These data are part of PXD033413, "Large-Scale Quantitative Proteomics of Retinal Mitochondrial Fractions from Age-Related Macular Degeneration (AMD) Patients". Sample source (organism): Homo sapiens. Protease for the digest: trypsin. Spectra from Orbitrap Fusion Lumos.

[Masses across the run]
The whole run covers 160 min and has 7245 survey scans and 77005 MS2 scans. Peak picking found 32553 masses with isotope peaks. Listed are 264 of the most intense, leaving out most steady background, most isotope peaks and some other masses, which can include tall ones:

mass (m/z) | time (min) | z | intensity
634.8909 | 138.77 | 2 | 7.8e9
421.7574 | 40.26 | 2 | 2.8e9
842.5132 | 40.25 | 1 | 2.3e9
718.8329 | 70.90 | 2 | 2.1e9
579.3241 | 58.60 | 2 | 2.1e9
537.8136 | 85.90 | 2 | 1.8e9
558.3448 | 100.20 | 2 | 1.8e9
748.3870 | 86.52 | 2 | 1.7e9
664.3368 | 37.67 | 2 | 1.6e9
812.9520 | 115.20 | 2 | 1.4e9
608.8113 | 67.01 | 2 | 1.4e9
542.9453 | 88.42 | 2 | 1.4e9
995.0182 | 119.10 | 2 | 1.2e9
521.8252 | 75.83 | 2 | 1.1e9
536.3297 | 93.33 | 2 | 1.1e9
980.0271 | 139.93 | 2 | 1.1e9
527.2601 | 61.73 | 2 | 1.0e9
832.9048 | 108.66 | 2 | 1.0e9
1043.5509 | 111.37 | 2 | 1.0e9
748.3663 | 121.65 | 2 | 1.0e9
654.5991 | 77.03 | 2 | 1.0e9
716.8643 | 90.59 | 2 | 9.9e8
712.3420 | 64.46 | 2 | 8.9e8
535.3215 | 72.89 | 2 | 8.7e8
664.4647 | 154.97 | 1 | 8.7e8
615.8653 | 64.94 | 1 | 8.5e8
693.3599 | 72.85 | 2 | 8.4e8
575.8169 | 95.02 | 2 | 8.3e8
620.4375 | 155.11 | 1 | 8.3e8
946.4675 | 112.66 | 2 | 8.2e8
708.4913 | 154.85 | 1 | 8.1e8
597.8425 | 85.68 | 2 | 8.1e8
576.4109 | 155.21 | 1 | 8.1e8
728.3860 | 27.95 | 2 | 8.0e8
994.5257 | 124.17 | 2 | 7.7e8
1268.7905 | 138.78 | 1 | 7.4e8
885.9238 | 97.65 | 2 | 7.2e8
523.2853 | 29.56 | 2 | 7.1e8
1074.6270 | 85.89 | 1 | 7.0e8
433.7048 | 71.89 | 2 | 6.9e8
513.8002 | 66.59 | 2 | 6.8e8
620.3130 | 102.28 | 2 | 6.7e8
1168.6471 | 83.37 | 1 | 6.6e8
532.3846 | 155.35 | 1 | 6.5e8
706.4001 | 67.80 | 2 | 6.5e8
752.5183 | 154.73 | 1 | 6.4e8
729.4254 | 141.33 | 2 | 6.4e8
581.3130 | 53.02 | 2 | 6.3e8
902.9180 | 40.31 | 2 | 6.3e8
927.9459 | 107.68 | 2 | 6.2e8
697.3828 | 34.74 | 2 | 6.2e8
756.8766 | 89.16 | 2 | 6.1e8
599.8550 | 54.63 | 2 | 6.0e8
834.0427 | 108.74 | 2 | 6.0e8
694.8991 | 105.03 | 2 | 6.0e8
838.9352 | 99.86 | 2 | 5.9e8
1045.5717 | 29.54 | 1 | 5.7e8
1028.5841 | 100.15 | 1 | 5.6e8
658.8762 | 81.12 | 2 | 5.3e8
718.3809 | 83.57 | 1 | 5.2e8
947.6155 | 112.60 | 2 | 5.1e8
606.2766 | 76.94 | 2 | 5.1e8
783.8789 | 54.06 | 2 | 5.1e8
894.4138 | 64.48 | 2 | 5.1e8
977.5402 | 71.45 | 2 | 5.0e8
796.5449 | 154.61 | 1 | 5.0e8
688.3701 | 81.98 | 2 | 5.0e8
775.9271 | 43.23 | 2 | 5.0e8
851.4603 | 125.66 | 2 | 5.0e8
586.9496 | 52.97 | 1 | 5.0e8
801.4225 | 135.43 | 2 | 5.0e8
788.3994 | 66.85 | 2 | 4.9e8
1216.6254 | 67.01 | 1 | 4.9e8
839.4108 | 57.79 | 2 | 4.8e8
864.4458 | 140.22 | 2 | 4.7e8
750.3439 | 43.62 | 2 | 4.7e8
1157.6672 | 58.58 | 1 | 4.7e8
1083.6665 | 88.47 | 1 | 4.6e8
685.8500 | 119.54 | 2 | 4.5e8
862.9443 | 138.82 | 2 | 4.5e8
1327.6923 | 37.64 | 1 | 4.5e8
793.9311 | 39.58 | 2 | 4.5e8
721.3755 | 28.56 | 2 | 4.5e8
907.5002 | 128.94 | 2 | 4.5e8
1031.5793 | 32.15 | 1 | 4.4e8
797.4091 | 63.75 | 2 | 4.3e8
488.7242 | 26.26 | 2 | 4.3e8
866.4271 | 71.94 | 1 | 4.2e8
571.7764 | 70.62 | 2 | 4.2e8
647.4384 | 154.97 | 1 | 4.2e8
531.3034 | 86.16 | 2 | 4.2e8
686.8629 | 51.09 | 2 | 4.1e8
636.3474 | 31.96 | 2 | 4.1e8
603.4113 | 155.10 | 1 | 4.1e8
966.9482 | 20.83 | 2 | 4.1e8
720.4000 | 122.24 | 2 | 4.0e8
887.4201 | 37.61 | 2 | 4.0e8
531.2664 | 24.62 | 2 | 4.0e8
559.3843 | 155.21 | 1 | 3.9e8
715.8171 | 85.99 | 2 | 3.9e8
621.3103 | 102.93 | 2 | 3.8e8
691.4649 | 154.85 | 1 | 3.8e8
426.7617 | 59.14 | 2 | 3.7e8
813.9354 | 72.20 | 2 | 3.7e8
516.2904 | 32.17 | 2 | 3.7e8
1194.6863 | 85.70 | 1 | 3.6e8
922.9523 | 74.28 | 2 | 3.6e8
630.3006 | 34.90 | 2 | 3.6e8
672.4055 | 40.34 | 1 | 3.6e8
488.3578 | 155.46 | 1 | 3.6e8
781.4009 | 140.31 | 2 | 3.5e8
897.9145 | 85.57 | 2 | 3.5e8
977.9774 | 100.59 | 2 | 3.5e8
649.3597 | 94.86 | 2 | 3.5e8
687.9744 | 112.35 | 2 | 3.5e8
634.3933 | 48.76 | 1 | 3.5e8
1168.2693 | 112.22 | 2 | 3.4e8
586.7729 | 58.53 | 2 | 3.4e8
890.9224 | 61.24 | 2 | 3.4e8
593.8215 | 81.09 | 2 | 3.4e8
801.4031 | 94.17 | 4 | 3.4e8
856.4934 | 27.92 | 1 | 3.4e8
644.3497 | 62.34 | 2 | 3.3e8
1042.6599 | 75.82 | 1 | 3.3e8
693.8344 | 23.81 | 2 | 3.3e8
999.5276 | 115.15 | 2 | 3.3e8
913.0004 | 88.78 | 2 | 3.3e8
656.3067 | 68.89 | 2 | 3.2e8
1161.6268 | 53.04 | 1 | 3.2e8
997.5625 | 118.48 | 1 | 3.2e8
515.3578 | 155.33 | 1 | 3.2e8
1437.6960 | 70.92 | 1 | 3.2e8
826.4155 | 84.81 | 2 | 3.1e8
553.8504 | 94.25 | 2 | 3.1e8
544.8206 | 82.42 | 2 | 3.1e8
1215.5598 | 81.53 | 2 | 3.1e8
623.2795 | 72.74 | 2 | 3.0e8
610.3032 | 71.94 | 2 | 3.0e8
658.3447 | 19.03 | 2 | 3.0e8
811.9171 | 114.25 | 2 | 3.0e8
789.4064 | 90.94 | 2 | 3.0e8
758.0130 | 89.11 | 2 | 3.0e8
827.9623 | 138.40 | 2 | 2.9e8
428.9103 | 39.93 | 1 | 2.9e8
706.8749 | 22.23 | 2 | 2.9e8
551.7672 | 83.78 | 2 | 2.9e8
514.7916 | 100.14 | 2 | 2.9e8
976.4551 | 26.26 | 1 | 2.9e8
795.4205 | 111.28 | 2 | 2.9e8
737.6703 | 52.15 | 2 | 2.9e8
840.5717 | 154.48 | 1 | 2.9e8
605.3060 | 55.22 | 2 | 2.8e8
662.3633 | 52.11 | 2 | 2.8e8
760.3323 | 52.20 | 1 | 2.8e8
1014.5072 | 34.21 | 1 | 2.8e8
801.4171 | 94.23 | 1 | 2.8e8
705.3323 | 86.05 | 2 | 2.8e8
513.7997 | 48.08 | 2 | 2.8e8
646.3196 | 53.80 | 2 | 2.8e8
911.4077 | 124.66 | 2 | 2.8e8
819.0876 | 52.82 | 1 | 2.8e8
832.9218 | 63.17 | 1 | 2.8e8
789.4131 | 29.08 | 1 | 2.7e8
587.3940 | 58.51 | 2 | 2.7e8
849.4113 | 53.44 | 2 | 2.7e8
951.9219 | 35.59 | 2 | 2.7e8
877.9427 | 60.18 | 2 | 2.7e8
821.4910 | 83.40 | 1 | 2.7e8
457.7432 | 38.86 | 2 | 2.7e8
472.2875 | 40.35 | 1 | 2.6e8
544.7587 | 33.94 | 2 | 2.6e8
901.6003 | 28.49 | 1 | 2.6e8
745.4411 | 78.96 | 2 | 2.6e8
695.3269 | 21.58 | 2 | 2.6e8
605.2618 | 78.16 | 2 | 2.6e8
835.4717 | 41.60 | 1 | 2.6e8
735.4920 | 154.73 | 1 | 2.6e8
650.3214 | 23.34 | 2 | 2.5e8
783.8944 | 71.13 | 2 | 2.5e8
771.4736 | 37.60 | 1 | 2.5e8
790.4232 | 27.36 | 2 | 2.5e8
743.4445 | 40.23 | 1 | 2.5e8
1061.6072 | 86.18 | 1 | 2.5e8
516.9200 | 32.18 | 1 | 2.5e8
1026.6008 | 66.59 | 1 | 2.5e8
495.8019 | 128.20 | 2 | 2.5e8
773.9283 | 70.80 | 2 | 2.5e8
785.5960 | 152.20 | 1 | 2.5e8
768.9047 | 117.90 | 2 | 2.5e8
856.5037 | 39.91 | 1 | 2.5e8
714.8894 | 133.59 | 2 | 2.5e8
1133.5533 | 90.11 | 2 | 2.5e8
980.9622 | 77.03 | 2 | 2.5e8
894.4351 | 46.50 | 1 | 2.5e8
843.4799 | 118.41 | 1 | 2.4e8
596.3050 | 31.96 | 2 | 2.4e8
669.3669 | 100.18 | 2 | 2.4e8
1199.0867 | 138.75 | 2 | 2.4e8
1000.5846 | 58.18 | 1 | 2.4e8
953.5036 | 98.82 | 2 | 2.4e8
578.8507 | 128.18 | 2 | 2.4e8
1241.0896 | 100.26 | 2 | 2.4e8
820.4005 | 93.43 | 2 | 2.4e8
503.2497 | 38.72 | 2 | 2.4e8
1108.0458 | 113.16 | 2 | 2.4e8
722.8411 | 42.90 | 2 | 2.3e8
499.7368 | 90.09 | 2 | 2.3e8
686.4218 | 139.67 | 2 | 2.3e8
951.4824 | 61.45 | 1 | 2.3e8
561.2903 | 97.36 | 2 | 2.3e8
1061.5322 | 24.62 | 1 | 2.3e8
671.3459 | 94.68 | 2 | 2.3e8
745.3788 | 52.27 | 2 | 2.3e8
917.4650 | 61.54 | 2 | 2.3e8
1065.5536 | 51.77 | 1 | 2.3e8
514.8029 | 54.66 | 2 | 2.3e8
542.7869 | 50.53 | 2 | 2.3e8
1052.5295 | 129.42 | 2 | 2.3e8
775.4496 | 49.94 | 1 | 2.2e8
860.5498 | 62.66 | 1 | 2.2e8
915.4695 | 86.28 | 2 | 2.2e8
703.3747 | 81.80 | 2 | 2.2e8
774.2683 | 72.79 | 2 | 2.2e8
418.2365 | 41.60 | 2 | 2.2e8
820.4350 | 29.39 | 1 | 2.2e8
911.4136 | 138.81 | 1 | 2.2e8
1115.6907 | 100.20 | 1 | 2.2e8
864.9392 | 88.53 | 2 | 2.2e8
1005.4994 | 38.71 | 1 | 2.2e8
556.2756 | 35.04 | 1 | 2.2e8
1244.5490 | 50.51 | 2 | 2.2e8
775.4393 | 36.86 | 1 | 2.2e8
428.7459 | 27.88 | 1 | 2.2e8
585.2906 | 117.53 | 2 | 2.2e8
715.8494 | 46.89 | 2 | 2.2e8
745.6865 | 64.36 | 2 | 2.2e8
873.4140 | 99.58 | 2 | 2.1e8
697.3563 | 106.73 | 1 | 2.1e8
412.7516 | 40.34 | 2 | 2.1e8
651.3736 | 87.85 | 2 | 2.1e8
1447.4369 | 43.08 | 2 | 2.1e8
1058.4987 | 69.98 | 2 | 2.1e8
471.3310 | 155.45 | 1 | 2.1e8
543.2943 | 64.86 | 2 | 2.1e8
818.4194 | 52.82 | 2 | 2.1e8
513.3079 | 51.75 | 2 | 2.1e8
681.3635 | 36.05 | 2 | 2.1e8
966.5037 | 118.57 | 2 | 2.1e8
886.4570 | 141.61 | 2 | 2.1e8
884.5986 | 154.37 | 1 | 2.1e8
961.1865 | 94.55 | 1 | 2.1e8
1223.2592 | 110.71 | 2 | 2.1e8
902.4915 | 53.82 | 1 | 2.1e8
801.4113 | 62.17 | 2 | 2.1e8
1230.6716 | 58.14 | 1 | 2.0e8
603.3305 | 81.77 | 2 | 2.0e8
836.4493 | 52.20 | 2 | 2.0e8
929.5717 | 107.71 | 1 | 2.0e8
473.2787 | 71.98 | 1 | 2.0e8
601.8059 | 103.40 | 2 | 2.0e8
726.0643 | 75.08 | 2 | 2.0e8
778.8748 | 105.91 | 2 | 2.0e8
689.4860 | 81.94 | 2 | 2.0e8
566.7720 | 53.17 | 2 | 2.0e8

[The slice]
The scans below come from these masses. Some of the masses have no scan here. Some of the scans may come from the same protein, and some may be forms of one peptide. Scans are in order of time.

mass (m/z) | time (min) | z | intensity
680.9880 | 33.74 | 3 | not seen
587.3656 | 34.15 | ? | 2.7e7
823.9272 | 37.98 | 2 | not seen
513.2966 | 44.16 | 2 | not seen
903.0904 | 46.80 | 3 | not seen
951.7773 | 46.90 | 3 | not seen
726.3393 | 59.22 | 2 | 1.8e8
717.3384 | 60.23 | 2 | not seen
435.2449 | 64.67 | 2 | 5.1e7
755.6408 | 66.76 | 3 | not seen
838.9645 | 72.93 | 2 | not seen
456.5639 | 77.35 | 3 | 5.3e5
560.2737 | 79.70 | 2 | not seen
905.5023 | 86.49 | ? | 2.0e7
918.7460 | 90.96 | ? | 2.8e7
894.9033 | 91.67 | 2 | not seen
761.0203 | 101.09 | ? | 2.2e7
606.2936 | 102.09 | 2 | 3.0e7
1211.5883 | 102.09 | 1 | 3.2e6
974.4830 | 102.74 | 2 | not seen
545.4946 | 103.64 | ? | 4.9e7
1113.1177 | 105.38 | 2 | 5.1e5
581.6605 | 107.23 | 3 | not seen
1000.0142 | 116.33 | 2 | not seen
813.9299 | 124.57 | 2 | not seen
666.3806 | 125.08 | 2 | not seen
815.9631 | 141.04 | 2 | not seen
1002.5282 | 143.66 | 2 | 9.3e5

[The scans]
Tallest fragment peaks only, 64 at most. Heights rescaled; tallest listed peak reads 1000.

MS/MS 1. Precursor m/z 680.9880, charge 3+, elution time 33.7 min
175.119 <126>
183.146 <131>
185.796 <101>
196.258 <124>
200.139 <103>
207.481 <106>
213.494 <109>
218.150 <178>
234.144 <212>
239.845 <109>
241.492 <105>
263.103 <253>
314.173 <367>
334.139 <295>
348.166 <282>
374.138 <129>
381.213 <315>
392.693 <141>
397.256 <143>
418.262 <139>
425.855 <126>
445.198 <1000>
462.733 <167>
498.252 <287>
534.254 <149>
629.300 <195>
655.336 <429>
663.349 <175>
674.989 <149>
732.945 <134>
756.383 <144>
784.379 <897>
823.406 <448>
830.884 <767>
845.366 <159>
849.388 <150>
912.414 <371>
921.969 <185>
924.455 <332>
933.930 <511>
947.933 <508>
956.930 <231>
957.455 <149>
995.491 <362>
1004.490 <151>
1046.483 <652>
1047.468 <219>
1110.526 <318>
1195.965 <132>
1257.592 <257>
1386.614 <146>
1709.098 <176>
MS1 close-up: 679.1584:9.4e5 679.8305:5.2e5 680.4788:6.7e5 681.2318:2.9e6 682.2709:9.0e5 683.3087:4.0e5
Ions assigned: y2-H2O (200.139), y2 (218.150), int. FD (263.103), int. FDA (334.139), y3 (381.213), b6^2 (392.693), b3 (445.198), y8^2 (462.733), y9^2 (498.252), y11^2 (629.300), b5 (655.336), parent-H2O^3 (674.989), a6 (756.383), b6 (784.379), y7 (823.406), b14^2 (830.884), b15^2 (912.414), y8 (924.455), y16-H2O^2 (933.930), b16^2 (947.933), y9 (995.491), b8 (1046.483), y10 (1110.526), y11 (1257.592), y12 (1386.614)
Best match: RC(+57.02)QPIEFDATGNRDYAK
How sure: confident
Protein: Integrin alpha-V (ITGAV, P06756)

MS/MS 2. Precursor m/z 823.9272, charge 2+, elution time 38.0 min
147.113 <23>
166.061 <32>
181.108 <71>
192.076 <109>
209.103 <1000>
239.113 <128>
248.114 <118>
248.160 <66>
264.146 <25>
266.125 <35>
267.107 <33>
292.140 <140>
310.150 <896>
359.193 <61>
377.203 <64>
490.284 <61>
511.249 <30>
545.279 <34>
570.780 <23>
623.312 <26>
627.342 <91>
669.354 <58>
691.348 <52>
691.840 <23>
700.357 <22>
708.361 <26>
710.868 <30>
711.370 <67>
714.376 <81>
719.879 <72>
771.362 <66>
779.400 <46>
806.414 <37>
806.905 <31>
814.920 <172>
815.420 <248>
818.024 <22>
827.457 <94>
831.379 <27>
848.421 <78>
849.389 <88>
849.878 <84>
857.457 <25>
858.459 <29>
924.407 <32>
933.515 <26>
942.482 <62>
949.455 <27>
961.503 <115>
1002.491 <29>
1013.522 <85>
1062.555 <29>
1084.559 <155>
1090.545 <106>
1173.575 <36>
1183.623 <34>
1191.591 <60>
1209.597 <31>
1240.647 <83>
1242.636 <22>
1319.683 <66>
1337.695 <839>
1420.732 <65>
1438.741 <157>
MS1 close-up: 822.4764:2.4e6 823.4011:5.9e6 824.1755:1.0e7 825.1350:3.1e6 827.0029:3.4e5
Ions assigned: y1 (147.113), a2 (181.108), b2 (209.103), int. HT (239.113), b3-H2O (292.140), b3 (310.150), y13^2 (669.354), y14-H2O^2 (710.868), y14-NH3^2 (711.370), y14^2 (719.879), y15-H2O^2 (779.400), parent-H2O^2 (814.920), parent-NH3^2 (815.420), y12 (1240.647), y13-H2O (1319.683), y13 (1337.695), y14-H2O (1420.732), y14 (1438.741)
Best match: AHTPPGNAEVTTNIPK
How sure: probable
Protein: Volume-regulated anion channel subunit LRRC8D (LRRC8D, Q7L1W4)

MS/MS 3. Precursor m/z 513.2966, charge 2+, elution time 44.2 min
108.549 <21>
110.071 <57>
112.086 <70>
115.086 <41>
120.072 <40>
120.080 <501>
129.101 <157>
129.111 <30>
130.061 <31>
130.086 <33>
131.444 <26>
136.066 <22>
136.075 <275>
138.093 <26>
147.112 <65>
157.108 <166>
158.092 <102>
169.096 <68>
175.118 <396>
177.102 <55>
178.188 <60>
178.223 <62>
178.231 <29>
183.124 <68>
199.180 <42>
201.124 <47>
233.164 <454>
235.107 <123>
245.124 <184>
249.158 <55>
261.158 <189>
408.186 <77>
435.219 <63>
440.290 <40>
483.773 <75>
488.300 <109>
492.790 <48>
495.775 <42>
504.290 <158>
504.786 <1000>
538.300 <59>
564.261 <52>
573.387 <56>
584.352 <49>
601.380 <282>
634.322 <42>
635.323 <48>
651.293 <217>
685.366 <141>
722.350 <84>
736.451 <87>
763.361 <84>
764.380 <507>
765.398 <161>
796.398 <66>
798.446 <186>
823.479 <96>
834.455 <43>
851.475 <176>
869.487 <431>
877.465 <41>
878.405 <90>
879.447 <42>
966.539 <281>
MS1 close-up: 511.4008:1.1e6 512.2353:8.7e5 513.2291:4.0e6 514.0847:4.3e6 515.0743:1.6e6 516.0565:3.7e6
Ions assigned: immonium R-NH3 (112.086), immonium F (120.080), immonium Y (136.075), y1-H2O (157.108), y1-NH3 (158.092), y1 (175.118), y2-NH3 (245.124), y3-NH3 (408.186), b4 (488.300), parent-H2O^2 (504.290), parent-NH3^2 (504.786), y4 (538.300), a5 (573.387), b5-NH3 (584.352), b5 (601.380), y5 (685.366), y6 (798.446), a7 (823.479), b7-NH3 (834.455), b7 (851.475), y7 (869.487)
Best match: RALFLYSR
How sure: confident
Protein: Integrin alpha-V (ITGAV, P06756)
Likely co-fragmented peptide: FLLSESGSGK/2 at m/z 512.77, with y1 (147.112), b2 (261.158), y5 (435.219), y6 (564.261), y7 (651.293), y8 (764.380), y9 (877.465)

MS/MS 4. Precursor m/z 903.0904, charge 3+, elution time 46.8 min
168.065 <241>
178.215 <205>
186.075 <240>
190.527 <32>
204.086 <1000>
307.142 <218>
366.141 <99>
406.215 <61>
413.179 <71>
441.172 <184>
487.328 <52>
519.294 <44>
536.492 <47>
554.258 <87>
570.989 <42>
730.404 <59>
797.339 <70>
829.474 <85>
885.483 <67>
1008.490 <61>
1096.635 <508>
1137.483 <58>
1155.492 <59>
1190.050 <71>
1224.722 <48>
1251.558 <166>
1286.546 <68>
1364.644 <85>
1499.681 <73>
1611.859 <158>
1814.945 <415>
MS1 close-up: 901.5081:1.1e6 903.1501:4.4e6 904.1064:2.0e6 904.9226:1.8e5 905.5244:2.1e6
Ions assigned: HexNAc-2H2O oxonium (168.065), HexNAc-H2O oxonium (186.075), HexNAc oxonium (204.086), HexHexNAc oxonium (366.141), y4 (487.328), y7 (730.404), y8 (829.474), y11 (1096.635), Y0 (1611.859), Y1 (1814.945)
Best match: AN(+1095.40)TTQPGIVEGGQVLK
How sure: probable
Protein: Integrin alpha-V (ITGAV, P06756)

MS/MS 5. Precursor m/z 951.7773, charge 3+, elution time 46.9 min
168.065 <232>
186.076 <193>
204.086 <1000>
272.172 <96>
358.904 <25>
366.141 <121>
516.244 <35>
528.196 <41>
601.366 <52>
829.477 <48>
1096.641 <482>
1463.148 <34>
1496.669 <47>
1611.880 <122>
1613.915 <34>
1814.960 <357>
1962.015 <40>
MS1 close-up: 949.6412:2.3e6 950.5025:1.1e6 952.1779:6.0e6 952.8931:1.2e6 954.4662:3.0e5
Ions assigned: HexNAc-2H2O oxonium (168.065), HexNAc-H2O oxonium (186.076), HexNAc oxonium (204.086), HexHexNAc oxonium (366.141), b5 (516.244), Hex2HexNAc oxonium (528.196), y6 (601.366), y8 (829.477), y11 (1096.641), Y0 (1611.880), Y1 (1814.960)
Best match: ANTTQPGIVEGGQVLK with an N-glycan of about 1241 Da, composition not settled
How sure: probable
Protein: Integrin alpha-V (ITGAV, P06756)

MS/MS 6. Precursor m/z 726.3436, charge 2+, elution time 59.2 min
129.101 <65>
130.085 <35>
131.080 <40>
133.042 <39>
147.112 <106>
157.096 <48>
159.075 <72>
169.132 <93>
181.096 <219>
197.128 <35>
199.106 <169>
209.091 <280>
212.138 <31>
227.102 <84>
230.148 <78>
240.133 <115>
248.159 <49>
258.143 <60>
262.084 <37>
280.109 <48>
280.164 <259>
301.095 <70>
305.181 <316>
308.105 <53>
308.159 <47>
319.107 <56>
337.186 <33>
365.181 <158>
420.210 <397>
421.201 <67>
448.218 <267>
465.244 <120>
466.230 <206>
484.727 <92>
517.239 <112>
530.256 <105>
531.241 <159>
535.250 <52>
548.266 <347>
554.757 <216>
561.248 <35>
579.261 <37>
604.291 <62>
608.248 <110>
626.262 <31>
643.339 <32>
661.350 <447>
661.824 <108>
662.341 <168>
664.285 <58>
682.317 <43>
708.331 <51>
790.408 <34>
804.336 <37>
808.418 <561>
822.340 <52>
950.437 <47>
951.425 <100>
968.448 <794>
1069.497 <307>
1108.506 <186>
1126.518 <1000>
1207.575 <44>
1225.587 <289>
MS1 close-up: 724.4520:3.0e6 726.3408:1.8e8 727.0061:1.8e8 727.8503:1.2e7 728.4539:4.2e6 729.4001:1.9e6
Ions assigned: y1-H2O (129.101), y1-NH3 (130.085), int. GT-CO (131.080), immonium C(cam) (133.042), y1 (147.112), int. VG (157.096), int. GT (159.075), int. PV-CO (169.132), int. PV (197.128), a2 (199.106), b2-H2O (209.091), b2 (227.102), y2-H2O (230.148), int. VGT-H2O (240.133), y2 (248.159), int. VGT (258.143), int. TC(+57.02) (262.084), int. C(+57.02)F-CO (280.109), int. GTC(+57.02)-H2O (301.095), y3 (305.181), int. C(+57.02)F (308.105), b3-H2O (308.159), int. GTC(+57.02) (319.107), b4-H2O (365.181), y4 (420.210), b5-H2O (466.230), y8^2 (484.727), y5-H2O (530.256), y5-NH3 (531.241), y9^2 (535.250), y5 (548.266), y10-H2O^2 (554.757), y11-H2O^2 (604.291), b6-H2O (626.262), y6-H2O (643.339), y6 (661.350), y12^2 (661.824), y7-H2O (790.408), y7 (808.418), y8-H2O (950.437), y8-NH3 (951.425), y8 (968.448), y9 (1069.497), y10-H2O (1108.506), y10 (1126.518), y11-H2O (1207.575), y11 (1225.587)
Best match: EPVGTC(+57.02)FLQDGTK
How sure: confident
Protein: Integrin alpha-V (ITGAV, P06756)

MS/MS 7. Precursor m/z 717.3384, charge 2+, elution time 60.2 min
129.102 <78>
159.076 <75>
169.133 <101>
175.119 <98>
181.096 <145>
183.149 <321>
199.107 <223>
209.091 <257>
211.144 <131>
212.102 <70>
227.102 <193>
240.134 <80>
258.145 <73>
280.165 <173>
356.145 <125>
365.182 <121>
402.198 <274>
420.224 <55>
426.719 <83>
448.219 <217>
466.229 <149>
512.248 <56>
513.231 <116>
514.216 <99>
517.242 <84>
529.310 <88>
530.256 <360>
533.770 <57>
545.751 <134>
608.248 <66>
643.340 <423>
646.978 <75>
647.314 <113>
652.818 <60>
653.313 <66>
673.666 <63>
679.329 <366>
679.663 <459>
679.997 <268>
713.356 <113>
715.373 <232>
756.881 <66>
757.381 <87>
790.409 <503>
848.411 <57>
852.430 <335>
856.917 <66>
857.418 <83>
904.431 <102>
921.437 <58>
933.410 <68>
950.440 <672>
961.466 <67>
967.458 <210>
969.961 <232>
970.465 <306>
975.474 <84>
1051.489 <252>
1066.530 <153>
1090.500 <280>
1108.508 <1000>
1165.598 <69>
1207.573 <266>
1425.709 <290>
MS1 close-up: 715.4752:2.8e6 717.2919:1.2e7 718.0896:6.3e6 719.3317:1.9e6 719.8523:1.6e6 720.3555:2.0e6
Against scan 6, the neutral mass is about 18.01 Da lighter. Recurring here: scan 6's b2. Shifted by that mass: scan 6's y4 to 402.198, y5 to 530.256, y6 to 643.340, y7 to 790.409, y8 to 950.440.
Ions assigned: y1-H2O (129.102), int. GT (159.076), a2 (199.107), b2-H2O (209.091), b2 (227.102), int. VGT-H2O (240.134), int. VGT (258.145), b4-H2O (365.182), y4 (402.198), b5-H2O (466.229), y5-H2O (512.248), y5-NH3 (513.231), y9-H2O^2 (517.242), y5 (530.256), y10-H2O^2 (545.751), y6 (643.340), y12^2 (652.818), y7 (790.409), y8-NH3 (933.410), y8 (950.440), y9 (1051.489), y10-H2O (1090.500), y10 (1108.508), y11 (1207.573)
Best match: EPVGTC(+57.02)FLQD(-18.01)GTK
How sure: likely
Close rivals: EPVGTC(+57.02)FLQDGT(-18.01)K, unlikely
Protein: Integrin alpha-V (ITGAV, P06756)

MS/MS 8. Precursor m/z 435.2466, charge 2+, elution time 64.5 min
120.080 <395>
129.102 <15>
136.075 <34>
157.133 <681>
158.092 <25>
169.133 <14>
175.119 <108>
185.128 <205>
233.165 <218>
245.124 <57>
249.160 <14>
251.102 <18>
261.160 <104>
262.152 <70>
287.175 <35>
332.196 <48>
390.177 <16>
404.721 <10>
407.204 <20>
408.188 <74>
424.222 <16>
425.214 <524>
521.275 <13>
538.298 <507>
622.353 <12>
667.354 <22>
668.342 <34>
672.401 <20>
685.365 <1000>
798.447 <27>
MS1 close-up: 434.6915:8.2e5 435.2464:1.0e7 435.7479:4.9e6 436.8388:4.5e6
Relative to scan 3, this peptide measures about 156.10 Da lighter. Recurring here: that scan's y1, y4, y5 and y6. Shifted by that mass: scan 3's b4 to 332.196 (b3 here).
Ions assigned: immonium F (120.080), immonium Y (136.075), a2 (157.133), y1-NH3 (158.092), y1 (175.119), b2 (185.128), int. LF-CO (233.165), y2-NH3 (245.124), int. YS (251.102), int. LF (261.160), y2 (262.152), b3 (332.196), y3-H2O (407.204), y3-NH3 (408.188), int. FLY (424.222), y3 (425.214), y4-NH3 (521.275), y4 (538.298), y5-H2O (667.354), y5-NH3 (668.342), y5 (685.365), y6 (798.447)
Best match: ALFLYSR
How sure: confident
Protein: Integrin alpha-V (ITGAV, P06756)

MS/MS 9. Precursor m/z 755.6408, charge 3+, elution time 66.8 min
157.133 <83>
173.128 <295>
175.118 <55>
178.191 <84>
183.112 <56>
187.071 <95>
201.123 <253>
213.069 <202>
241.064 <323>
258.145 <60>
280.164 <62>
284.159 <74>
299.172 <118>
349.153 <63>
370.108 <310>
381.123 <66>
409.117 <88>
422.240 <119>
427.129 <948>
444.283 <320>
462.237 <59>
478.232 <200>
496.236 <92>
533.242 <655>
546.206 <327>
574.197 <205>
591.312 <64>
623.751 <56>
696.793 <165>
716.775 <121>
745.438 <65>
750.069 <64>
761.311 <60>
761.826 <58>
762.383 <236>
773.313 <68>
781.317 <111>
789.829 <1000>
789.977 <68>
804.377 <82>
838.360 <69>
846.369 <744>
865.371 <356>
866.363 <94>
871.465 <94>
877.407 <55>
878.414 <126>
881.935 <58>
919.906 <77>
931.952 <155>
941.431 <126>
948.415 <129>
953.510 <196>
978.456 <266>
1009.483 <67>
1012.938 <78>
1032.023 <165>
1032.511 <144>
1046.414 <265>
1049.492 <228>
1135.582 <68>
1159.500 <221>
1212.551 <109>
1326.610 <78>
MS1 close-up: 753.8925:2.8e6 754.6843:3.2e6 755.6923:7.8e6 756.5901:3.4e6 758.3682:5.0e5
Ions assigned: int. EG (187.071), a2 (213.069), b2 (241.064), y2-H2O (258.145), b3 (370.108), b4-H2O (409.117), b4 (427.129), y4 (533.242), a5 (546.206), b5 (574.197), y10^2 (696.793), y11^2 (761.311), y12-NH3^2 (781.317), y12^2 (789.829), y6 (804.377), y13^2 (846.369), y14^2 (919.906), y7 (941.431), y15^2 (948.415), y16^2 (1012.938)
Best match: C(+39.99)PEGFLGEYC(+57.02)QHRDPC(+57.02)EK
How sure: likely
Protein: Neurogenic locus notch homolog protein 2 (NOTCH2, Q04721) (or a close relative), if the peptide is right

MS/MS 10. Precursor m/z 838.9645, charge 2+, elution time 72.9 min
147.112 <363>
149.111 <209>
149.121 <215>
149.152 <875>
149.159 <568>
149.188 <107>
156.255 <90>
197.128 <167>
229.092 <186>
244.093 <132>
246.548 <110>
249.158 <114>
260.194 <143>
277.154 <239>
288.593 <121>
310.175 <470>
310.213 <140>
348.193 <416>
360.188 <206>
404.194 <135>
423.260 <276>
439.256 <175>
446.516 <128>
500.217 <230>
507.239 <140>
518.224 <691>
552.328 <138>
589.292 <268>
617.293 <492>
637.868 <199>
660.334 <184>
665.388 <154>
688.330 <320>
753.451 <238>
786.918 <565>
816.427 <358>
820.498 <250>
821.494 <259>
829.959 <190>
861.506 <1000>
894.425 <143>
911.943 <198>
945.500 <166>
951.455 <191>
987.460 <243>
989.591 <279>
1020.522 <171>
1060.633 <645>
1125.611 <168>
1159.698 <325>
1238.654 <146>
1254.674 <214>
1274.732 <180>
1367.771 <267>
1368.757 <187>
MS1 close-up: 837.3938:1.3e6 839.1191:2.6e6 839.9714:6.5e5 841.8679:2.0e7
Ions assigned: y1 (147.112), int. PV (197.128), int. LY-CO (249.158), int. LY (277.154), y2 (310.175), int. PVI (310.213), y3 (423.260), int. PVIE (439.256), b4-H2O (500.217), b4 (518.224), b5 (617.293), y11^2 (637.868), a6 (660.334), y5 (665.388), b6 (688.330), b7 (816.427), parent-H2O^2 (829.959), y7 (861.506), y8 (989.591), y9 (1060.633), b10 (1125.611), y10 (1159.698), b11 (1254.674), y11 (1274.732), b12 (1367.771)
Best match: (-17.03)-QYKDVAKPVIELYK
How sure: confident
Protein: Adenylate kinase 4, mitochondrial (AK4, P27144)

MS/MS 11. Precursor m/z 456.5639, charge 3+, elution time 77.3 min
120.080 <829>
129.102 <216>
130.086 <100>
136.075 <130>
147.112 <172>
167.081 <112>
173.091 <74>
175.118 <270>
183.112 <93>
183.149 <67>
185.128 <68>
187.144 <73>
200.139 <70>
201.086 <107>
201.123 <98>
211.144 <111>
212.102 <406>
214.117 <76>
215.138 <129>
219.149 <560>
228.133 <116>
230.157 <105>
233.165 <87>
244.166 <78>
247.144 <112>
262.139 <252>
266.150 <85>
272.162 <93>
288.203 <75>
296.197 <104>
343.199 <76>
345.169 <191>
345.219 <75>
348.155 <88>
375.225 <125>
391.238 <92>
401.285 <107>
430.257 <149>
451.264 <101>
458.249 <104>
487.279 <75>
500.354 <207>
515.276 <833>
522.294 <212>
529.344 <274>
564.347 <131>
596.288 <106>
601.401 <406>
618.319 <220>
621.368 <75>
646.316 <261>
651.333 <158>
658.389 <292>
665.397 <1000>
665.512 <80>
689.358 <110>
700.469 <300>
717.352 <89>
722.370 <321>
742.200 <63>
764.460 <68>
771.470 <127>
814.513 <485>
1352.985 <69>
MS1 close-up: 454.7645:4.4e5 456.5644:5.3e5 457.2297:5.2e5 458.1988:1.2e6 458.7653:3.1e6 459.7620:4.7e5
Ions assigned: immonium F (120.080), y1-H2O (129.102), y1-NH3 (130.086), y1 (147.112), b3^2 (173.091), int. GIG (228.133), y2 (262.139), b3 (345.169), int. AEF (348.155), y3 (375.225), a4 (430.257), b4 (458.249), a5 (487.279), b5 (515.276), y4 (522.294), a6 (618.319), b6 (646.316), y5 (651.333), a7 (689.358), b7 (717.352), y6 (722.370)
Best match: RMGIGMAEFLDK
How sure: confident
Protein: Squalene synthase (FDFT1, P37268)

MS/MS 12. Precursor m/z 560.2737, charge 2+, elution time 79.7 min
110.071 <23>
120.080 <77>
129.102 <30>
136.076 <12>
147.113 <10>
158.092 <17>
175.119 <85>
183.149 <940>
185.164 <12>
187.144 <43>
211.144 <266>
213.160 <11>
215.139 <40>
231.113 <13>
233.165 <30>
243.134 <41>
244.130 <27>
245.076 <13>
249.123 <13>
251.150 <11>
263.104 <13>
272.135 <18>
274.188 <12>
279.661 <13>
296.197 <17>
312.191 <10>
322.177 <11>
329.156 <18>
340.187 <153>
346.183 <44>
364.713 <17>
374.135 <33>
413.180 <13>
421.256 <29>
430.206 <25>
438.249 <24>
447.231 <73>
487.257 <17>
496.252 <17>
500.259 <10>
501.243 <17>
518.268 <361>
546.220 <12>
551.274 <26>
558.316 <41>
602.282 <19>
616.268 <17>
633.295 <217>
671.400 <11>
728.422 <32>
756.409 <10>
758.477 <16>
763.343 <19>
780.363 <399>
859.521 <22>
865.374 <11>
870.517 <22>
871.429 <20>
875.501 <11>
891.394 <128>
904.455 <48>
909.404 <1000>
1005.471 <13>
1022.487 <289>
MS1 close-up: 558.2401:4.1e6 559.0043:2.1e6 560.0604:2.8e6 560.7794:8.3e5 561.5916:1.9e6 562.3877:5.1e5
Ions assigned: immonium F (120.080), y1-NH3 (158.092), y1 (175.119), a2 (183.149), b2 (211.144), int. IE-CO (215.139), int. IE (243.134), int. FD (263.104), y2-NH3 (272.135), a3 (312.191), b3-H2O (322.177), y3-NH3 (329.156), b3 (340.187), y3 (346.183), y4-NH3 (430.206), y4 (447.231), b4 (487.257), y5-H2O (500.259), y5-NH3 (501.243), y5 (518.268), parent-H2O^2 (551.274), b5 (602.282), y6-NH3 (616.268), y6 (633.295), y7-NH3 (763.343), y7 (780.363), y8-H2O (891.394), y8 (909.404), y9-NH3 (1005.471), y9 (1022.487)
Best match: PIEFDATGNR
How sure: confident
Protein: Integrin alpha-V (ITGAV, P06756)

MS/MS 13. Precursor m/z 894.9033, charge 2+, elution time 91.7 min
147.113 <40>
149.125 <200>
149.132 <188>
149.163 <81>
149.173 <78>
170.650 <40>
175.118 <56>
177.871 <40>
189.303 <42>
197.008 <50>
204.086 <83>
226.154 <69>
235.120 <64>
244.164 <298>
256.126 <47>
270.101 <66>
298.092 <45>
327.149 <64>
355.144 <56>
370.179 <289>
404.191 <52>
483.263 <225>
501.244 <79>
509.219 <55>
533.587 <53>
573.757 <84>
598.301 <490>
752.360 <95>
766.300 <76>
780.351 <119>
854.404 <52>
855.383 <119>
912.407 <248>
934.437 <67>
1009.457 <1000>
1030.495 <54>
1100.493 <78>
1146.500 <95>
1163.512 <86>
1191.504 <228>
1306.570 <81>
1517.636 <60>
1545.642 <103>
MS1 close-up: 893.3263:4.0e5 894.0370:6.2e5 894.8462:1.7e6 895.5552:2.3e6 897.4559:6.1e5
Ions assigned: y1 (147.113), y2-H2O (226.154), int. HP (235.120), y2 (244.164), int. PC(+57.02)P (355.144), b3 (370.179), y3 (404.191), b4 (483.263), y4 (501.244), int. PGPC(+57.02)P (509.219), y10^2 (573.757), y5 (598.301), a6 (752.360), b6 (780.351), y7 (855.383), y8 (912.407), b8 (934.437), y9 (1009.457), y10 (1146.500), a10 (1163.512), b10 (1191.504), y11 (1306.570), b13 (1545.642)
Best match: C(+39.99)LLLC(+57.02)HPGPC(+57.02)PPC(+57.02)PK
How sure: likely
Protein: NF-X1-type zinc finger protein NFXL1 (NFXL1, Q6ZNB6), if the peptide is right

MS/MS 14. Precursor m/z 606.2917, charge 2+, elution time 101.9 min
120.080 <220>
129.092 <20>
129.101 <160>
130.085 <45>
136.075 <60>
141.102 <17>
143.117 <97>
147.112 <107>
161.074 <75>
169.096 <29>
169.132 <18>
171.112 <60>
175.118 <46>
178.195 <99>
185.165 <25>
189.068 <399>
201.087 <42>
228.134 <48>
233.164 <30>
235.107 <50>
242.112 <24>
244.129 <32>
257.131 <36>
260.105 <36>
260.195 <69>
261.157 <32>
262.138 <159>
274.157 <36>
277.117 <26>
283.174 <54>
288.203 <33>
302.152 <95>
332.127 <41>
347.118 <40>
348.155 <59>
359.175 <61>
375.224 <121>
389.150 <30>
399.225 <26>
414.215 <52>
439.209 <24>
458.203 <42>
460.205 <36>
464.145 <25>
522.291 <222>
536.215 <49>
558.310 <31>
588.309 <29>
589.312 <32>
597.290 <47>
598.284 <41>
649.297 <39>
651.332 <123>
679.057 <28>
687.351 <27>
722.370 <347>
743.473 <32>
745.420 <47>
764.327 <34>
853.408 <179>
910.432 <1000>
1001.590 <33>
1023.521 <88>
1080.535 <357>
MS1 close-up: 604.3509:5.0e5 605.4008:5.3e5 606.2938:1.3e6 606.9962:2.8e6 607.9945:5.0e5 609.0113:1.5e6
Compared with scan 11, the neutral mass is about 156.10 Da lighter. The peaks in common include that scan's y1, y2, y3, y4, y5 and y6. Moved by the same mass: scan 11's b3 to 189.068 (b2 here), b4 to 302.152 (b3 here), b5 to 359.175 (b4 here).
Ions assigned: immonium F (120.080), y1-H2O (129.101), y1-NH3 (130.085), int. GI-CO (143.117), y1 (147.112), a2 (161.074), int. GI (171.112), b2 (189.068), int. AE (201.087), int. GIG (228.134), int. FL-CO (233.164), y2-H2O (244.129), int. GMA (260.105), int. FL (261.157), y2 (262.138), a3 (274.157), int. EF (277.117), b3 (302.152), int. MAE (332.127), int. AEF (348.155), b4 (359.175), y3 (375.224), int. GMAE (389.150), y4 (522.291), parent-H2O^2 (597.290), y5 (651.332), y6 (722.370), y7 (853.408), y8 (910.432), y9 (1023.521), y10 (1080.535)
Best match: MGIGMAEFLDK
How sure: confident
Protein: Squalene synthase (FDFT1, P37268)

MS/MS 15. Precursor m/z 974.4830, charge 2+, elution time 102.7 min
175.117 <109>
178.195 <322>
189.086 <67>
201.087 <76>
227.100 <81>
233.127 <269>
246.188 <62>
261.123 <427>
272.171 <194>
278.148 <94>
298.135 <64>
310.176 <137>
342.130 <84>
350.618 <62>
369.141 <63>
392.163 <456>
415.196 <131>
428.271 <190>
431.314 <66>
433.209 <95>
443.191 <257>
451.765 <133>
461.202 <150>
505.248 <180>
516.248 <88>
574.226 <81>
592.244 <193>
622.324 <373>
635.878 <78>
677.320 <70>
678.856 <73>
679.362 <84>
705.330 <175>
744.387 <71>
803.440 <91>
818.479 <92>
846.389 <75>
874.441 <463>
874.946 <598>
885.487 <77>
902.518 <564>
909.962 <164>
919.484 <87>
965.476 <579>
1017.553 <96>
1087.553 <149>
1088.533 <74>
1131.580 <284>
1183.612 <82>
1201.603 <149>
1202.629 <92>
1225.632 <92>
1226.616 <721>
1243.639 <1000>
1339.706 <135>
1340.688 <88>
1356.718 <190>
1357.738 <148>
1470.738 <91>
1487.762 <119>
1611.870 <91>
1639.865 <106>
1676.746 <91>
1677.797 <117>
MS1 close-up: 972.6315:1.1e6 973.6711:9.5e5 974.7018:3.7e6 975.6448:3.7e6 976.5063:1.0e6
Ions assigned: y1 (175.117), b2 (201.087), int. PE (227.100), int. PY-CO (233.127), int. PY (261.123), y2 (272.171), b3 (298.135), int. PED (342.130), int. PYM (392.163), y3 (428.271), a4 (433.209), b4-H2O (443.191), b4 (461.202), int. PYML (505.248), b5-H2O (574.226), b5 (592.244), y10^2 (622.324), b6 (705.330), y12^2 (744.387), y6 (803.440), y14^2 (874.441), y14^2 13C (874.946), y7-NH3 (885.487), y7 (902.518), y15^2 (909.962), parent-H2O^2 (965.476), y8 (1017.553), y10-H2O (1225.632), y10-NH3 (1226.616), y10 (1243.639), y11-NH3 (1339.706), y11 (1356.718), y12-NH3 (1470.738), y12 (1487.762)
Best match: EAPYMLPEDVFVERPR
How sure: confident
Protein: Protein EFR3 homolog B (EFR3B, Q9Y2G0)

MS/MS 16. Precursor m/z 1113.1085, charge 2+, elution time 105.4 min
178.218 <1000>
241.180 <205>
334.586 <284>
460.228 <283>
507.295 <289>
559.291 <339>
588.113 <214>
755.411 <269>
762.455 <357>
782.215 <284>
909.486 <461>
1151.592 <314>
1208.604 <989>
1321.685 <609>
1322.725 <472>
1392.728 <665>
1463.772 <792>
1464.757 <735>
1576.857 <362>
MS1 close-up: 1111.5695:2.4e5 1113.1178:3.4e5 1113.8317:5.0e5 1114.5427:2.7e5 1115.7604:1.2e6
Ions assigned: y6 (460.228), b6 (507.295), y7 (559.291), y9 (755.411), b9 (762.455), y11 (909.486), y15 (1151.592), y16 (1208.604), y17 (1321.685), y18 (1392.728), y19 (1463.772), y20 (1576.857)
Best match: VVGPGPAAIAALGGGGAGPPVVGGGGGR
How sure: probable
Protein: Oxysterol-binding protein 1 (OSBP, P22059)

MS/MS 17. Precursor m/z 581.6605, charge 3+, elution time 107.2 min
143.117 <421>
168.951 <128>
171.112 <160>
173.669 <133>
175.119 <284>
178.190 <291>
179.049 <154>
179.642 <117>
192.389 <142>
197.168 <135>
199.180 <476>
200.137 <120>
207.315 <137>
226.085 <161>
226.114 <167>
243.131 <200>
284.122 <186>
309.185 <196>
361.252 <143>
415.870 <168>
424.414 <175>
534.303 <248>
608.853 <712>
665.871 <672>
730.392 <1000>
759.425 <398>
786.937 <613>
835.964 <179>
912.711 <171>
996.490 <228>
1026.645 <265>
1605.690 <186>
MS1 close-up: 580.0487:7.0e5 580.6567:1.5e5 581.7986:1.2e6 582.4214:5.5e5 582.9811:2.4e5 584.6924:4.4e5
Ions assigned: a2 (143.117), b2 (171.112), y1 (175.119), int. IE (243.131), y10^2 (608.853), y11^2 (665.871), y12^2 (730.392), y13^2 (786.937)
Best match: GLIENPALLRWAYAR
How sure: probable
Protein: NADH dehydrogenase [ubiquinone] 1 beta subcomplex subunit 4 (NDUFB4, O95168)

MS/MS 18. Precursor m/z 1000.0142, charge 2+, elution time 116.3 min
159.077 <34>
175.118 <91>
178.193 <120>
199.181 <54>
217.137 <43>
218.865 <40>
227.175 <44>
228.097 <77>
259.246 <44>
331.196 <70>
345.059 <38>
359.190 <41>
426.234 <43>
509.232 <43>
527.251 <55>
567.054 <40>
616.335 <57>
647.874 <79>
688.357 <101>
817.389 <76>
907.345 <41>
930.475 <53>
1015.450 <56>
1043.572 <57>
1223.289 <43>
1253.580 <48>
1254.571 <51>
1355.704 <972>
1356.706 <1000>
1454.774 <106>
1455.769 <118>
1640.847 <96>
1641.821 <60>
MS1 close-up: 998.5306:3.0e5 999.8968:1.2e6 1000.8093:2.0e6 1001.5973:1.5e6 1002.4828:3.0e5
Ions assigned: int. TG (159.077), y1 (175.118), int. IL-CO (199.181), int. IL (227.175), b3-H2O (228.097), a4 (331.196), b4 (359.190), int. PSQI (426.234), b6-H2O (527.251), y6 (688.357), y7 (817.389), y8 (930.475), y9 (1043.572), y12 (1355.704), y12 13C (1356.706), y13 (1454.774), y13 13C (1455.769), y15 (1640.847)
Best match: STGLN(+0.98)AVPSQILEGQWAAR
How sure: likely
Close rivals: STGLNAVPSQ(+0.98)ILEGQWAAR, unlikely
Protein: Integrin alpha-V (ITGAV, P06756)

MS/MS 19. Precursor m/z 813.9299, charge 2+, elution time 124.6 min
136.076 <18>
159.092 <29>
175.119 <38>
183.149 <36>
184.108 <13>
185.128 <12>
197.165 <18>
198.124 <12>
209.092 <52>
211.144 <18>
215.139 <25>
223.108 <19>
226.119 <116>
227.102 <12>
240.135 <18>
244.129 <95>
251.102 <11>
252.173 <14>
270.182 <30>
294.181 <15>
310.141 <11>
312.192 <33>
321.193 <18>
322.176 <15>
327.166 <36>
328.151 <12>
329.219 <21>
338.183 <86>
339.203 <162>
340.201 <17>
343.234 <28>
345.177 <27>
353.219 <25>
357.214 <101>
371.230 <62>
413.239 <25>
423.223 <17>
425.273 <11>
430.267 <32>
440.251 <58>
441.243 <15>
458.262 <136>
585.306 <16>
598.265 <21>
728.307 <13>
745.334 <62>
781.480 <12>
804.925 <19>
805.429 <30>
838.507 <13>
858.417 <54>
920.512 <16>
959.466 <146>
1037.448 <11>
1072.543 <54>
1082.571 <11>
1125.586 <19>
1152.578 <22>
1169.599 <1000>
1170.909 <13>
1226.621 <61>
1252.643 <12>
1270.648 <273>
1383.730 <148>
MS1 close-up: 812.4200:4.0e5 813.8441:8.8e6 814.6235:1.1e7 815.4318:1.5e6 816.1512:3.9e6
Ions assigned: immonium Y (136.076), y1 (175.119), int. PI-CO (183.149), int. PI (211.144), int. LT (215.139), b2-H2O (226.119), b2-NH3 (227.102), b2 (244.129), int. LTP-H2O (294.181), int. LTP (312.192), a3 (329.219), y2 (338.183), b3-H2O (339.203), int. KLT (343.234), b3 (357.214), int. TPIT (413.239), int. LTPI (425.273), a4 (430.267), b4-H2O (440.251), b4 (458.262), y9^2 (585.306), y4 (598.265), y5-NH3 (728.307), y5 (745.334), parent-H2O^2 (804.925), parent-H2O^2 13C (805.429), y6 (858.417), y7 (959.466), y8 (1072.543), y9-NH3 (1152.578), y9 (1169.599), y10-H2O (1252.643), y10 (1270.648), y11 (1383.730)
Best match: DKLTPITIFMEYR
How sure: confident
Protein: Integrin alpha-V (ITGAV, P06756)

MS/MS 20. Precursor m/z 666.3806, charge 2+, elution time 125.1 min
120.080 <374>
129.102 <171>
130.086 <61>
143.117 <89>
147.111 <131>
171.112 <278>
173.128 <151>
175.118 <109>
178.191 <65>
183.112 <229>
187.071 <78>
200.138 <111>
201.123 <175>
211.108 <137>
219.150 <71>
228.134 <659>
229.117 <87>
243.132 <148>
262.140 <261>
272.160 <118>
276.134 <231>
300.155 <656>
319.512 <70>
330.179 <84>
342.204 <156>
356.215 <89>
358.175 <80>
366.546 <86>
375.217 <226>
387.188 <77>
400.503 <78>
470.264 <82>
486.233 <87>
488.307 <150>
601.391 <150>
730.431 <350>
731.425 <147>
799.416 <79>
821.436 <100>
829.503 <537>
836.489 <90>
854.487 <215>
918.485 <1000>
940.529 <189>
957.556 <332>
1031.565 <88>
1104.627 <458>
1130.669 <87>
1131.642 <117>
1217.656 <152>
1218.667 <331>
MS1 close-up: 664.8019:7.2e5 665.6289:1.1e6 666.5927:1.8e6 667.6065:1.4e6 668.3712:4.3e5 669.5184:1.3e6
Ions assigned: immonium F (120.080), y1-H2O (129.102), y1-NH3 (130.086), y1 (147.111), a2 (200.138), int. VE-CO (201.123), b2-NH3 (211.108), b2 (228.134), int. VE (229.117), int. EL (243.132), y2 (262.140), int. FQ (276.134), int. VEL (342.204), int. ELL (356.215), b3-NH3 (358.175), y3 (375.217), b4-NH3 (486.233), y4 (488.307), y5 (601.391), y6 (730.431), y7 (829.503), y9 (1104.627), y10 (1218.667)
Best match: LNFQVELLLDK
How sure: confident
Protein: Integrin alpha-V (ITGAV, P06756)

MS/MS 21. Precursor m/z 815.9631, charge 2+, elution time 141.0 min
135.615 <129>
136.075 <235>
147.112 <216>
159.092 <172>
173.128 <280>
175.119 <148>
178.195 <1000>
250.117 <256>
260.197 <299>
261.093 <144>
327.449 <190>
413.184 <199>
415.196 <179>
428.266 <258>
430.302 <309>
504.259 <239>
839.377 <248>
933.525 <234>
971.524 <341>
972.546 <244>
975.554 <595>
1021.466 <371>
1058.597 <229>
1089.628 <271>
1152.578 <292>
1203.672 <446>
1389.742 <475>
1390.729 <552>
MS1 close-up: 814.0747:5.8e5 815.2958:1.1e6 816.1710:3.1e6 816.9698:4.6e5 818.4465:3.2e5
Ions assigned: y1 (147.112), immonium W (159.092), y2 (260.197), int. LWD (415.196), b3 (428.266), y4 (430.302), b8 (971.524), y9 (975.554), y11 (1203.672), y12 (1389.742)
Best match: KLWDISEVMVGLLK
How sure: confident
Protein: Retinol dehydrogenase 14 (RDH14, Q9HBH5)

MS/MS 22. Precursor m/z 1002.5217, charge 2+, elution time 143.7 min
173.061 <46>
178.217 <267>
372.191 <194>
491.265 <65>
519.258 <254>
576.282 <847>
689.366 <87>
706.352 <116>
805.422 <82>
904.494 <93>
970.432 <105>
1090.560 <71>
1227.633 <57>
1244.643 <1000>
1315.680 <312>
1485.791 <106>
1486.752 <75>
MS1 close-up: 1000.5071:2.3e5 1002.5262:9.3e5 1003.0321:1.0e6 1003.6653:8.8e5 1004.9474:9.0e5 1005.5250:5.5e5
Ions assigned: b3 (372.191), a4 (491.265), b4 (519.258), b5 (576.282), b6 (689.366), y6 (706.352), y7 (805.422), y8 (904.494), y9 (1090.560), y11-NH3 (1227.633), y11 (1244.643), y12 (1315.680), y14 (1485.791)
Best match: (-17.03)-QIFFGLAPGWVVNMADKK
How sure: confident
Protein: Large ribosomal subunit protein uL15m (MRPL15, Q9P015)

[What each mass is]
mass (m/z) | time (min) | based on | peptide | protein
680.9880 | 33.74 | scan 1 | RC(+57.02)QPIEFDATGNRDYAK | ITGAV
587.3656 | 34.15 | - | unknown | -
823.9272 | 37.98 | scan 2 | AHTPPGNAEVTTNIPK | LRRC8D
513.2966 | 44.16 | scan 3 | RALFLYSR | ITGAV
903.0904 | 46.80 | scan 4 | AN(+1095.40)TTQPGIVEGGQVLK | ITGAV
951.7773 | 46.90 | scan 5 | ANTTQPGIVEGGQVLK plus an N-glycan near 1241 Da; its composition is open | ITGAV
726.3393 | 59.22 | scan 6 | EPVGTC(+57.02)FLQDGTK | ITGAV
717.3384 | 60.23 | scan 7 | EPVGTC(+57.02)FLQD(-18.01)GTK (site uncertain) | ITGAV
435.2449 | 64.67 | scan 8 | ALFLYSR | ITGAV
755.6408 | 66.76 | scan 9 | C(+39.99)PEGFLGEYC(+57.02)QHRDPC(+57.02)EK (uncertain) | NOTCH2 (or a close relative), if the peptide is right
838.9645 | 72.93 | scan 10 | (-17.03)-QYKDVAKPVIELYK | AK4
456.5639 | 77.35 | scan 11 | RMGIGMAEFLDK | FDFT1
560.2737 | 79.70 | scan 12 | PIEFDATGNR | ITGAV
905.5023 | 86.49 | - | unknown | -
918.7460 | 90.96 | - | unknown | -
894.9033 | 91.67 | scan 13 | C(+39.99)LLLC(+57.02)HPGPC(+57.02)PPC(+57.02)PK (uncertain) | NFXL1, if the peptide is right
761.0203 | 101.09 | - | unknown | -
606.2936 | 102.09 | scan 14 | MGIGMAEFLDK | FDFT1
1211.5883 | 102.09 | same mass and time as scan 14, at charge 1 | MGIGMAEFLDK | FDFT1
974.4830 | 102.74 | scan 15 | EAPYMLPEDVFVERPR | EFR3B
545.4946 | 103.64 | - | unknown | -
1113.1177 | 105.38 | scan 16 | VVGPGPAAIAALGGGGAGPPVVGGGGGR | OSBP
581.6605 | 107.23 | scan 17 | GLIENPALLRWAYAR | NDUFB4
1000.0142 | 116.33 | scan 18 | STGLN(+0.98)AVPSQILEGQWAAR (site uncertain) | ITGAV
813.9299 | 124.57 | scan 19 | DKLTPITIFMEYR | ITGAV
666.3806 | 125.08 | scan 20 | LNFQVELLLDK | ITGAV
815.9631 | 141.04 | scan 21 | KLWDISEVMVGLLK | RDH14
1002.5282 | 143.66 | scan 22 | (-17.03)-QIFFGLAPGWVVNMADKK | MRPL15

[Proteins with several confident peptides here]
- Scans 1, 3, 4, 5, 6, 7, 8, 12, 18, 19 and 20: 9 peptides of Integrin alpha-V (ITGAV, P06756). These scans cover residues 73-88, 96-112, 153-165, 410-428, 521-531, 540-547 and 580-592 of its 1048 residues.
- Scans 11 and 14: 2 peptides of Squalene synthase (FDFT1, P37268). These scans cover residues 149-160 of its 417 residues.